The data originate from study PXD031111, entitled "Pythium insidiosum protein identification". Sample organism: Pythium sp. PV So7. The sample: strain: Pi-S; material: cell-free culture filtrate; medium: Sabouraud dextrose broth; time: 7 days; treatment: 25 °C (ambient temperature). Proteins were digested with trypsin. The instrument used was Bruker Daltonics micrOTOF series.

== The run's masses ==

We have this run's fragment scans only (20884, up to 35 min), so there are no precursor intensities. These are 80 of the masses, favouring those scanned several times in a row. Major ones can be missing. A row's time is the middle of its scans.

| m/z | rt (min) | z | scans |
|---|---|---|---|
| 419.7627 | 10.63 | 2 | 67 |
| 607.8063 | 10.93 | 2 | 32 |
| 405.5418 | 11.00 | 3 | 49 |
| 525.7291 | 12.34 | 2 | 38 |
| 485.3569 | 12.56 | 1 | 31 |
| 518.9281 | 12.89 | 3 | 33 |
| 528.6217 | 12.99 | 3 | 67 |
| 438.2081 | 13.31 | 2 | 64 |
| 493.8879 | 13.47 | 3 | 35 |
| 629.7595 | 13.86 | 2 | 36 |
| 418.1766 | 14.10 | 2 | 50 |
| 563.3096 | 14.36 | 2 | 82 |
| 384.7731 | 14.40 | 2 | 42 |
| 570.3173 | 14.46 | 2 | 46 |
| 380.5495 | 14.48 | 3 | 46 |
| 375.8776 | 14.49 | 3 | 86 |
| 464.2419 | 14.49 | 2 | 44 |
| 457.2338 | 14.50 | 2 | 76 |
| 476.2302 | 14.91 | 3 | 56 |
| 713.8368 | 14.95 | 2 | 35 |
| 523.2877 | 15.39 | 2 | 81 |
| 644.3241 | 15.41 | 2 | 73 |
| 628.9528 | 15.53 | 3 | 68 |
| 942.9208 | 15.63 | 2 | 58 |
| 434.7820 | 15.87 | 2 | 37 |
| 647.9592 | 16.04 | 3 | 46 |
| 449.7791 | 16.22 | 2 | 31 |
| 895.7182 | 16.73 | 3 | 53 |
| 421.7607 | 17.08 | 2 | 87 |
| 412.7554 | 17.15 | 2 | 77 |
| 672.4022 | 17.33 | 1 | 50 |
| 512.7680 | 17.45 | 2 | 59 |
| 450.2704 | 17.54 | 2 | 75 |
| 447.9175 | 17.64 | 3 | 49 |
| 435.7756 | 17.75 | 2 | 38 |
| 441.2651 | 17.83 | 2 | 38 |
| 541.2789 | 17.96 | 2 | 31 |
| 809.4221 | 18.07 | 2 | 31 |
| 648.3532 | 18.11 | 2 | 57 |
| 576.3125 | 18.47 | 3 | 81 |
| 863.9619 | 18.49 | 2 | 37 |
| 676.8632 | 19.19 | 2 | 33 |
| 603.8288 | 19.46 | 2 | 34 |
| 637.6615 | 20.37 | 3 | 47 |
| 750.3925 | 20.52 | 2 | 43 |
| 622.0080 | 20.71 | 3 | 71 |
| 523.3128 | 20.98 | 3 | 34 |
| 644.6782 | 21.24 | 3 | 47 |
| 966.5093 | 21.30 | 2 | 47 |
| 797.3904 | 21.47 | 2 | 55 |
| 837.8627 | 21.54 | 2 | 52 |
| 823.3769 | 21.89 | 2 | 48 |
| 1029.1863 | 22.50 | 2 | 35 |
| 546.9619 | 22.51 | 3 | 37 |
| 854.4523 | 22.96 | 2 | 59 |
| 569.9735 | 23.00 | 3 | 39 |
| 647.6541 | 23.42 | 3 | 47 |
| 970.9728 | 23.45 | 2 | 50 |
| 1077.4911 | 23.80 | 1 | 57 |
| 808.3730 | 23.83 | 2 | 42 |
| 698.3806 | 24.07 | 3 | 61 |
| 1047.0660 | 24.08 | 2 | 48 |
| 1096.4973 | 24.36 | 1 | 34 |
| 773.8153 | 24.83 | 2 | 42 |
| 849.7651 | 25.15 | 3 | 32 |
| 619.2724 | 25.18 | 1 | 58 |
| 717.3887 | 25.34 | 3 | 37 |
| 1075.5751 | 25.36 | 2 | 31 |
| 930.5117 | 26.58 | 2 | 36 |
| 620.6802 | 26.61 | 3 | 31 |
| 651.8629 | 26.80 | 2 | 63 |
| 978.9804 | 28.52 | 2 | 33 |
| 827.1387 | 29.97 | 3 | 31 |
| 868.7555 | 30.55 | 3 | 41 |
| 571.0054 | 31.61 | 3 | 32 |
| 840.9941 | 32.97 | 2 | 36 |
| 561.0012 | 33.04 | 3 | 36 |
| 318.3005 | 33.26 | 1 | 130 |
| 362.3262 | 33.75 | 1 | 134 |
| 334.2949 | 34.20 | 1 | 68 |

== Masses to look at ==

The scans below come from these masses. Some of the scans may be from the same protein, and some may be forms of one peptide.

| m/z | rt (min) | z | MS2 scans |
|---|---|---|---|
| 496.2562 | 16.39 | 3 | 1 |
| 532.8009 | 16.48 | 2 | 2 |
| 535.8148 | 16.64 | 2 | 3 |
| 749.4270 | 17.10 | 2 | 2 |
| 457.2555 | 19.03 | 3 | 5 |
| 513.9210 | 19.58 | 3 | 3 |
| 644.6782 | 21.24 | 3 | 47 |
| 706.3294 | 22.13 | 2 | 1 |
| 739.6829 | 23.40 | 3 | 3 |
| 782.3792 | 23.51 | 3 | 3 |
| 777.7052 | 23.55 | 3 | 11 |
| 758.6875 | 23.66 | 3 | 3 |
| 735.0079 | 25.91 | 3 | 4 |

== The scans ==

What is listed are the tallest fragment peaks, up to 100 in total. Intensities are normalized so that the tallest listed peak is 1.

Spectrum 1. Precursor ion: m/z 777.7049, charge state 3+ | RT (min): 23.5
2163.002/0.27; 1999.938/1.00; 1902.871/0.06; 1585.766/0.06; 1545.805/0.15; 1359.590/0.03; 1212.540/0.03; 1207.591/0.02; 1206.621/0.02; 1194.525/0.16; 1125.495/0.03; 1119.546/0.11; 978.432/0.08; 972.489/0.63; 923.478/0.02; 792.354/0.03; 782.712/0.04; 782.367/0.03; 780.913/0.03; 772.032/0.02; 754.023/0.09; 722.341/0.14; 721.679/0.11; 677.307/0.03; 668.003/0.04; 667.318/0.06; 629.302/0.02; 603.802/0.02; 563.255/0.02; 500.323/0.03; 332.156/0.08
Peak annotations:
500.323	y4
972.489	y8
1119.546	y9
603.802	y10(2+)
1902.871	y15
1999.938	y16
667.318	y16(3+)
2163.002	y17
754.023	y18(3+)
332.156	b3
629.302	b6
792.354	b7
978.432	b8
1125.495	b9
1212.540	b10
1359.590	b11
1194.525	b10-H2O
772.032	parent-NH3(3+)
Peptide: APYPEAYWFSFPNTC(cam)PQKK
P(correct): 0.99
From: Uncharacterized protein (P43SY_010798, A0AAD5LQD8, Pythium insidiosum)

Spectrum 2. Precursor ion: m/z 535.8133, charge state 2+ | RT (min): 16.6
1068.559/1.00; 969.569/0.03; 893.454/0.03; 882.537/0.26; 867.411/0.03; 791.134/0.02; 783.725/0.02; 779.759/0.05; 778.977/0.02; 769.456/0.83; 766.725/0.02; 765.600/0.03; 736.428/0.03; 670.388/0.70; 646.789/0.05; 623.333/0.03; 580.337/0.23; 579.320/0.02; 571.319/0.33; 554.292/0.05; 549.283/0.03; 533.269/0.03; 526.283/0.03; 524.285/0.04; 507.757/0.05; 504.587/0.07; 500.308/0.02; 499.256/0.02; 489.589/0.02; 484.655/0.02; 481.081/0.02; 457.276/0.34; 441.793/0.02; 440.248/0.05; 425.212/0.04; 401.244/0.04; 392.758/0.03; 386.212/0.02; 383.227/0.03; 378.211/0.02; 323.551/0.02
Peak annotations:
457.276	y4
571.319	y5
670.388	y6
769.456	y7
882.537	y8
969.569	y9
500.308	b5
440.248	y4-NH3
554.292	y5-NH3
383.227	b4-H2O
425.212	int VNPN
Peptide: TSIVVNPNVK
P(correct): 0.99
From: Apple domain-containing protein (P43SY_007119, A0AAD5M3W0, Pythium insidiosum)

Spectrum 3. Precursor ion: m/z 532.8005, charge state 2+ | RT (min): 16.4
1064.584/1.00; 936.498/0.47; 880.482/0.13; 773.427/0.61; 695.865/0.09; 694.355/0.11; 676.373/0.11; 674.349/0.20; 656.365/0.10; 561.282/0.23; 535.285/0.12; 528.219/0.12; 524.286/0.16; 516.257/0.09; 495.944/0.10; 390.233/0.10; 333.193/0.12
Peak annotations:
333.193	y2
561.282	y5
674.349	y6
773.427	y7
936.498	y8
524.286	parent-NH3(2+)
1064.584	parent
Peptide: KYVIGGNWK
P(correct): 0.99
From: Triosephosphate isomerase (P43SY_005289, A0AAD5Q5F9, Pythium insidiosum)

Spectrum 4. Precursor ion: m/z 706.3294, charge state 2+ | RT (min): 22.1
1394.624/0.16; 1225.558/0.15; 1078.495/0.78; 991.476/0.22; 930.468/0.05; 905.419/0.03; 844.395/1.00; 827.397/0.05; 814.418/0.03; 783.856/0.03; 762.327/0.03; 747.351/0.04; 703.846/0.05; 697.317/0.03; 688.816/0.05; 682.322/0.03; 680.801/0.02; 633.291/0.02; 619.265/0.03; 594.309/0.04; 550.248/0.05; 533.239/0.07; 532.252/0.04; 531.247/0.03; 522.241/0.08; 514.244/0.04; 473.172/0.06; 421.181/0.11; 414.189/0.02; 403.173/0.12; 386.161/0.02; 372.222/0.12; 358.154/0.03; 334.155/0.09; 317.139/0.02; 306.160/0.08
Peak annotations:
372.222	y3
532.252	y4
633.291	y5
747.351	y6
844.395	y7
991.476	y8
1078.495	y9
1225.558	y10
334.155	b2
421.181	b3
514.244	y4-H2O
414.189	y7-NH3(2+)
531.247	y9-NH3(2+)
403.173	b3-H2O
550.248	b4-H2O
762.327	b6-NH3
306.160	a2
697.317	parent-H2O(2+)
Peptide: WFSFPNTC(cam)PQK
P(correct): 0.99
From: Uncharacterized protein (P43SY_010798, A0AAD5LQD8, Pythium insidiosum)

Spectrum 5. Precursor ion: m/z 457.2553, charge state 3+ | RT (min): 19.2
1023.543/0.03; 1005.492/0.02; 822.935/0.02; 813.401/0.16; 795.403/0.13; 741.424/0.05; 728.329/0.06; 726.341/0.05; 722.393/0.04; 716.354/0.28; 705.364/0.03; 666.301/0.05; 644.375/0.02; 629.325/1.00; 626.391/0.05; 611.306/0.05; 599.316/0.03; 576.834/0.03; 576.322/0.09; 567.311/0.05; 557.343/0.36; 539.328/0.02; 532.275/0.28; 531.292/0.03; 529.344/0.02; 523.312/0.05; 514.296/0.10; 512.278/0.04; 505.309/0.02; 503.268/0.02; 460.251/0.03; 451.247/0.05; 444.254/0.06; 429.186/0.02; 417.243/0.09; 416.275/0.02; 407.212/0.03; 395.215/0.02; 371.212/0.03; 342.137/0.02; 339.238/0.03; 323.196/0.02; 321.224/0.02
Peak annotations:
417.243	y3
532.275	y4
629.325	y5
716.354	y6
813.401	y7
407.212	y7(2+)
1023.543	y9
512.278	y9(2+)
576.322	y10(2+)
444.254	b4
557.343	b5
741.424	b7
371.212	b7(2+)
611.306	y5-H2O
795.403	y7-H2O
503.268	y9-H2O(2+)
567.311	y10-H2O(2+)
539.328	b5-H2O
529.344	a5
451.247	parent-H2O(3+)
339.238	int KPL
Peptide: AFKPLPSPDELR
P(correct): 0.99
From: Uncharacterized protein (P43SY_010798, A0AAD5LQD8, Pythium insidiosum)

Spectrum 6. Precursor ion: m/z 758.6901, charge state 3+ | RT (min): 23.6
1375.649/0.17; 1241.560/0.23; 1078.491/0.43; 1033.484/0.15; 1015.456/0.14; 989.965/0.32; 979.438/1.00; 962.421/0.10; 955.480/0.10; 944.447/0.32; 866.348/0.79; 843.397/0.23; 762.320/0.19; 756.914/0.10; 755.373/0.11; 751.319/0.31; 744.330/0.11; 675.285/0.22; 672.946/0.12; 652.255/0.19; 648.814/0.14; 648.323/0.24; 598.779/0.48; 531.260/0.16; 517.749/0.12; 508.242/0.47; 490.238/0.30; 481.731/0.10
Peak annotations:
652.255	y5
751.319	y6
866.348	y7
979.438	y8
1078.491	y9
1241.560	y10
675.285	b7
762.320	b8
1033.484	b11
962.421	y8-NH3
744.330	b8-H2O
843.397	b9-H2O
944.447	b10-H2O
1015.456	b11-H2O
Peptide: (cam)-VSTDSGASVTAYVLDVC(cam)QGC(cam)K
P(correct): 0.30
From: Peroxisomal ATPase PEX1 (P43SY_009144, A0AAD5M3G1, Pythium insidiosum), if the peptide is right

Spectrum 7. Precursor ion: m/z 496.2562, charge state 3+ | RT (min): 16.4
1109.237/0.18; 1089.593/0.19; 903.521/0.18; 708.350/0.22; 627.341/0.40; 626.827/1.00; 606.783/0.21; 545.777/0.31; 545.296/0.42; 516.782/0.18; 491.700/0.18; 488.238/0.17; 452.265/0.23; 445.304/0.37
Peak annotations:
903.521	y8
452.265	y8(2+)
516.782	y9(2+)
1089.593	y10
545.296	y10(2+)
626.827	y11(2+)
708.350	y12(2+)
Peptide: AYYGETDEIVAKK
P(correct): 0.90
From: Triosephosphate isomerase (P43SY_005289, A0AAD5Q5F9, Pythium insidiosum)

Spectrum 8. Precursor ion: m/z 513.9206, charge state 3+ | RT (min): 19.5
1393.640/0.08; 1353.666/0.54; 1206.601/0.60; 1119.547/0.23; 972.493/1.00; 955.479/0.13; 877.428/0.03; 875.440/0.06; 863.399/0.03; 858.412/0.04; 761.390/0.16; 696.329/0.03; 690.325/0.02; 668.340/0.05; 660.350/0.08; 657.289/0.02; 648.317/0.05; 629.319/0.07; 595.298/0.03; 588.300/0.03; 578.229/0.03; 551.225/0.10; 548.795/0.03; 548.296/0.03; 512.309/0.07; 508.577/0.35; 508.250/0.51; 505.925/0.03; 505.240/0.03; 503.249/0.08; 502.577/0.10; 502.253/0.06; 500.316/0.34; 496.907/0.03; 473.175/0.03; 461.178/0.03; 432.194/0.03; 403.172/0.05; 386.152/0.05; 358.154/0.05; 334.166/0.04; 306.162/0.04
Compared with scan 4, this peptide measures about 128.10 Da heavier. Moved by the same mass: that scan's y3 to 500.316 (y4 here), y4 to 660.350 (y5 here), y5 to 761.390 (y6 here), y6 to 875.440 (y7 here), y7 to 972.493 (y8 here).
Peak annotations:
500.316	y4
660.350	y5
761.390	y6
875.440	y7
972.493	y8
1119.547	y9
1206.601	y10
1353.666	y11
1393.640	b11
858.412	y7-NH3
955.479	y8-NH3
595.298	y10-NH3(2+)
668.340	y11-H2O(2+)
403.172	b3-H2O
306.162	a2
508.250	parent-NH3(3+)
386.152	int C(cam)PQ
Peptide: WFSFPNTC(cam)PQKK
P(correct): 0.99
From: Uncharacterized protein (P43SY_010798, A0AAD5LQD8, Pythium insidiosum)

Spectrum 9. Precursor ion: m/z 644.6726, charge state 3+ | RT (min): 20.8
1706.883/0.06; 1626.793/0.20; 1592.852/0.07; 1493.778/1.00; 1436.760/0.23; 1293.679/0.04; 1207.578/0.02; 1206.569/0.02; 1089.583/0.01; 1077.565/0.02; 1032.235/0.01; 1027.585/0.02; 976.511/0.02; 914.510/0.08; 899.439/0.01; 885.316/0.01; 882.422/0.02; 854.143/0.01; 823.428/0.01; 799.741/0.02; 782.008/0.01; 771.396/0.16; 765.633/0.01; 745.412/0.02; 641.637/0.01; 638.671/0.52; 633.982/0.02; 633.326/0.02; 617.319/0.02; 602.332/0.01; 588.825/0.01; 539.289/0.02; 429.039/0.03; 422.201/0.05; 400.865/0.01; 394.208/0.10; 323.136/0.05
Peak annotations:
617.319	y5
745.412	y6
1077.565	y10
539.289	y10(2+)
588.825	y11(2+)
1436.760	y13
1493.778	y14
1592.852	y15
1706.883	y16
323.136	b3-NH3
422.201	b4-NH3
1626.793	b16-H2O
638.671	parent-H2O(3+)
Peptide: QPNVGPYVGAGFKDVDIR
P(correct): 0.90
From: Uncharacterized protein (P43SY_010798, A0AAD5LQD8, Pythium insidiosum)

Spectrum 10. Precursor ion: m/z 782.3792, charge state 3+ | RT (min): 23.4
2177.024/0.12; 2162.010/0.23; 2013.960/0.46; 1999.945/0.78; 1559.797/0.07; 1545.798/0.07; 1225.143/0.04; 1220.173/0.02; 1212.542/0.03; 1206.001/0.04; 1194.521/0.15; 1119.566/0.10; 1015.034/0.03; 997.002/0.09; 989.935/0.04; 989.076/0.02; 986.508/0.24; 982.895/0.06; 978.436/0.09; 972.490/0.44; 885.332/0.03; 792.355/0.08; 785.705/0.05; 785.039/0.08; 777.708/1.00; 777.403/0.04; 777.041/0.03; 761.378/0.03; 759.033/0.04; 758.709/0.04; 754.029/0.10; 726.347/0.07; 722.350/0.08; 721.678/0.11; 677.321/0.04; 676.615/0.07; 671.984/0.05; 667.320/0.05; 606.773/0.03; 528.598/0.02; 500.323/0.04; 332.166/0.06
Peak annotations:
500.323	y4
986.508	y8
2013.960	y16
2177.024	y17
726.347	y17(3+)
332.166	b3
792.355	b7
978.436	b8
1212.542	b10
1194.521	b10-H2O
Peptide: APYPEAYWFSFPNTC(pam)PQKK
P(correct): 0.35
From: Uncharacterized protein (P43SY_010798, A0AAD5LQD8, Pythium insidiosum), if the peptide is right

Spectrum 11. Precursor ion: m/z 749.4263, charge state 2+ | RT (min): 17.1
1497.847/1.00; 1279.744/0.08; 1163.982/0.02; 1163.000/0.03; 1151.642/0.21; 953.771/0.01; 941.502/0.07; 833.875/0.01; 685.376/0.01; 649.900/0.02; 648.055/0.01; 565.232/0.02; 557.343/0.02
Compared with scan 5, this peptide measures about 128.09 Da heavier. Shared peaks include that scan's b5. Moved by the same mass: that scan's y7 to 941.502 (y8 here), y9 to 1151.642 (y10 here).
Peak annotations:
941.502	y8
1151.642	y10
1279.744	y11
557.343	b5
1497.847	parent
Peptide: AFKPLPSPDELRK
P(correct): 0.90
From: Uncharacterized protein (P43SY_010798, A0AAD5LQD8, Pythium insidiosum)

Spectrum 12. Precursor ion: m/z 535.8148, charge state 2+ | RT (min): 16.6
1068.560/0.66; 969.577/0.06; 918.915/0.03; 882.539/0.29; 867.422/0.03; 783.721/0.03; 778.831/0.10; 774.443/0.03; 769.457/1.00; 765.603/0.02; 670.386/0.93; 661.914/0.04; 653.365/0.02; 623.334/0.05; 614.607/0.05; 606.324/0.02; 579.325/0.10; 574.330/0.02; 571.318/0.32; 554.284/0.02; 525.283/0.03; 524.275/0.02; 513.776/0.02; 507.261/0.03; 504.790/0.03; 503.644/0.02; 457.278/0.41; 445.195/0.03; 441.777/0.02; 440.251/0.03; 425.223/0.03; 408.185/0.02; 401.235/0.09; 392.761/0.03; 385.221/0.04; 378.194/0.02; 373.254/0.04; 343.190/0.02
The same precursor as scan 2 and at about the same time. The peaks in common include scan 2's y4, y5, y6, y7, y8 and y9.
Peak annotations:
457.278	y4
571.318	y5
670.386	y6
769.457	y7
882.539	y8
441.777	y8(2+)
969.577	y9
401.235	b4
440.251	y4-NH3
554.284	y5-NH3
653.365	y6-NH3
Peptide: TSIVVNPNVK
P(correct): 0.99
From: Apple domain-containing protein (P43SY_007119, A0AAD5M3W0, Pythium insidiosum)

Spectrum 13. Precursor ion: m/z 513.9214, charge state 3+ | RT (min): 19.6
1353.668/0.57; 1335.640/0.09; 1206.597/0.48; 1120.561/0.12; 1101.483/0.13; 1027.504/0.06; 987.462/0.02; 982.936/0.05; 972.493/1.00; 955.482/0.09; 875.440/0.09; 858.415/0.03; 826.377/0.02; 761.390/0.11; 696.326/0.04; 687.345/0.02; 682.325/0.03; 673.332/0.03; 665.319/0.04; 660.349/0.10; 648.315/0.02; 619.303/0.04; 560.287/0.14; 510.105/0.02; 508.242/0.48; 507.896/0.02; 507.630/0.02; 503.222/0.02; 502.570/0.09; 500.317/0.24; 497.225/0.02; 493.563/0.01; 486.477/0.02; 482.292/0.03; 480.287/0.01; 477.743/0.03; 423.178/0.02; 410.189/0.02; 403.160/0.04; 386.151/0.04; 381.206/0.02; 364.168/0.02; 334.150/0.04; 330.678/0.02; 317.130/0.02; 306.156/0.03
Same precursor as scan 8 and at about the same time. The peaks in common include that scan's y4, y5, y6, y7, y8, y10 and y11.
Peak annotations:
500.317	y4
660.349	y5
330.678	y5(2+)
761.390	y6
381.206	y6(2+)
875.440	y7
972.493	y8
560.287	y9(2+)
1206.597	y10
1353.668	y11
334.150	b2
665.319	b5
858.415	y7-NH3
955.482	y8-NH3
477.743	y8-H2O(2+)
1335.640	y11-H2O
306.156	a2
508.242	parent-NH3(3+)
386.151	int C(cam)PQ
Peptide: WFSFPNTC(cam)PQKK
P(correct): 0.99
From: Uncharacterized protein (P43SY_010798, A0AAD5LQD8, Pythium insidiosum)

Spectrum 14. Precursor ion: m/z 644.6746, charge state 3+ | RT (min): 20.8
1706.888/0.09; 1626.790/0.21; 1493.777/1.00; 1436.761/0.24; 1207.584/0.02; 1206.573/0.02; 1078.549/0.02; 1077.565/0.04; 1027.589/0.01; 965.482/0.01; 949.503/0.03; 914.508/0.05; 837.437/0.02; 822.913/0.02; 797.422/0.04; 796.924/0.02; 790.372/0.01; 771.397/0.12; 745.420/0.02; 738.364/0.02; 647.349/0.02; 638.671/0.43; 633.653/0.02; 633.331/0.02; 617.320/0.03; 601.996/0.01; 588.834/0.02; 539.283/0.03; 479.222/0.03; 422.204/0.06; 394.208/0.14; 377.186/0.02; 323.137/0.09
Same precursor as scan 9 and at about the same time. Shared peaks include scan 9's y5, y6, y10, y10(2+), y11(2+), y13, y14 and y16.
Peak annotations:
617.320	y5
745.420	y6
949.503	y8
1077.565	y10
539.283	y10(2+)
588.834	y11(2+)
1436.761	y13
1493.777	y14
796.924	y15(2+)
1706.888	y16
822.913	b16(2+)
323.137	b3-NH3
422.204	b4-NH3
479.222	b5-NH3
738.364	b7-H2O
837.437	b8-H2O
965.482	b10-H2O
1626.790	b16-H2O
638.671	parent-H2O(3+)
797.422	y15(2+) 13C
Peptide: QPNVGPYVGAGFKDVDIR
P(correct): 0.99
From: Uncharacterized protein (P43SY_010798, A0AAD5LQD8, Pythium insidiosum)

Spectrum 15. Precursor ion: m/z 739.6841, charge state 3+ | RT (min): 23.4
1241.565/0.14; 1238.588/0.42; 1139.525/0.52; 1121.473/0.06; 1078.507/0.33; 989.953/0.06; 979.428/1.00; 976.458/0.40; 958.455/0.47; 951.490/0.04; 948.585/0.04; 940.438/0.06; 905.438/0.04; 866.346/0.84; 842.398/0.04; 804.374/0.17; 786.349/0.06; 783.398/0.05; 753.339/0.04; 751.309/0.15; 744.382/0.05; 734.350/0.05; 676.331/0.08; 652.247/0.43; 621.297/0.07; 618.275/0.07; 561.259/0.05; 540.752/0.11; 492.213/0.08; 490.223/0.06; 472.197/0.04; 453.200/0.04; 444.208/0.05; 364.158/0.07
Peak annotations:
364.158	y3
652.247	y5
751.309	y6
866.346	y7
979.428	y8
1078.507	y9
1241.565	y10
621.297	y10(2+)
490.223	b5
618.275	b7
804.374	b9
905.438	b10
976.458	b11
1139.525	b12
1238.588	b13
472.197	b5-H2O
786.349	b9-H2O
958.455	b11-H2O
Peptide: VSTDSGASVTAYVLDVC(cam)QGC(cam)K
P(correct): 0.99
From: Peroxisomal ATPase PEX1 (P43SY_009144, A0AAD5M3G1, Pythium insidiosum)

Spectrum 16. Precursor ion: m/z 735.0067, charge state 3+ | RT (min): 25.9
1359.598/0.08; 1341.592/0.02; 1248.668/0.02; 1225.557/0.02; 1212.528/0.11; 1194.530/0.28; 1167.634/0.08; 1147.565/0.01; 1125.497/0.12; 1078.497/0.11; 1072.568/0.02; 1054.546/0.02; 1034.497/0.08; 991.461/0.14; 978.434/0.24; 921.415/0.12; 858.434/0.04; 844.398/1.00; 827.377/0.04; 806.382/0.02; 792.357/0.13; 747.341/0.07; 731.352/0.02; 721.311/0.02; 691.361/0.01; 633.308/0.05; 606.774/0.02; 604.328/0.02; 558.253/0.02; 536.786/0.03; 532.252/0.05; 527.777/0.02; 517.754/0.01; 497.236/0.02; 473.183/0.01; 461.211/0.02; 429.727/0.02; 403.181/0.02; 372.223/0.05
Against scan 1, the neutral mass is about 128.09 Da lighter. The peaks in common include that scan's b7, b8, b9, b10 and b11. Moved by the same mass: scan 1's y4 to 372.223 (y3 here), y8 to 844.398 (y7 here), y9 to 991.461 (y8 here).
Peak annotations:
372.223	y3
532.252	y4
747.341	y6
844.398	y7
991.461	y8
1078.497	y9
1225.557	y10
558.253	b5
792.357	b7
978.434	b8
1125.497	b9
1212.528	b10
1359.598	b11
827.377	y7-NH3
1194.530	b10-H2O
1341.592	b11-H2O
721.311	int PYPEAY
Peptide: APYPEAYWFSFPNTC(cam)PQK
P(correct): 0.99
From: Uncharacterized protein (P43SY_010798, A0AAD5LQD8, Pythium insidiosum)

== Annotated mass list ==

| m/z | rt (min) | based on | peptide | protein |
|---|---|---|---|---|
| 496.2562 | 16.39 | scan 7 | AYYGETDEIVAKK | Triosephosphate isomerase (A0AAD5Q5F9) |
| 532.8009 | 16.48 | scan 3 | KYVIGGNWK | Triosephosphate isomerase (A0AAD5Q5F9) |
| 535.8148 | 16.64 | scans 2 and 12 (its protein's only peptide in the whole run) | TSIVVNPNVK | Apple domain-containing protein (A0AAD5M3W0) (rests on one peptide) |
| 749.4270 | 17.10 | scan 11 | AFKPLPSPDELRK | Uncharacterized protein (A0AAD5LQD8) |
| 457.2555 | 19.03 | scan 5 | AFKPLPSPDELR | Uncharacterized protein (A0AAD5LQD8) |
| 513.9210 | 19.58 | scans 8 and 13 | WFSFPNTC(cam)PQKK | Uncharacterized protein (A0AAD5LQD8) |
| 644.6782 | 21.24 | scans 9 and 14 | QPNVGPYVGAGFKDVDIR | Uncharacterized protein (A0AAD5LQD8) |
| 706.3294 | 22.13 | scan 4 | WFSFPNTC(cam)PQK | Uncharacterized protein (A0AAD5LQD8) |
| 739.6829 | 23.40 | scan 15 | VSTDSGASVTAYVLDVC(cam)QGC(cam)K | Peroxisomal ATPase PEX1 (A0AAD5M3G1) |
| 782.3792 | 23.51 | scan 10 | APYPEAYWFSFPNTC(pam)PQKK (only a guess) | Uncharacterized protein (A0AAD5LQD8), if the peptide is right |
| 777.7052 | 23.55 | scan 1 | APYPEAYWFSFPNTC(cam)PQKK | Uncharacterized protein (A0AAD5LQD8) |
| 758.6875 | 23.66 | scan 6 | (cam)-VSTDSGASVTAYVLDVC(cam)QGC(cam)K (only a guess) | Peroxisomal ATPase PEX1 (A0AAD5M3G1), if the peptide is right |
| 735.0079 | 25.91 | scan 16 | APYPEAYWFSFPNTC(cam)PQK | Uncharacterized protein (A0AAD5LQD8) |

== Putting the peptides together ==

- Scans 1, 4, 5, 8, 9, 11, 13, 14 and 16: 7 peptides of Uncharacterized protein (P43SY_010798, A0AAD5LQD8, Pythium insidiosum). These scans cover residues 4-40 and 170-182 of its 193 residues. Scan 10 may belong here too.
- Scans 3 and 7: 2 peptides of Triosephosphate isomerase (P43SY_005289, A0AAD5Q5F9, Pythium insidiosum). These scans cover residues 6-14 and 102-114 of its 252 residues.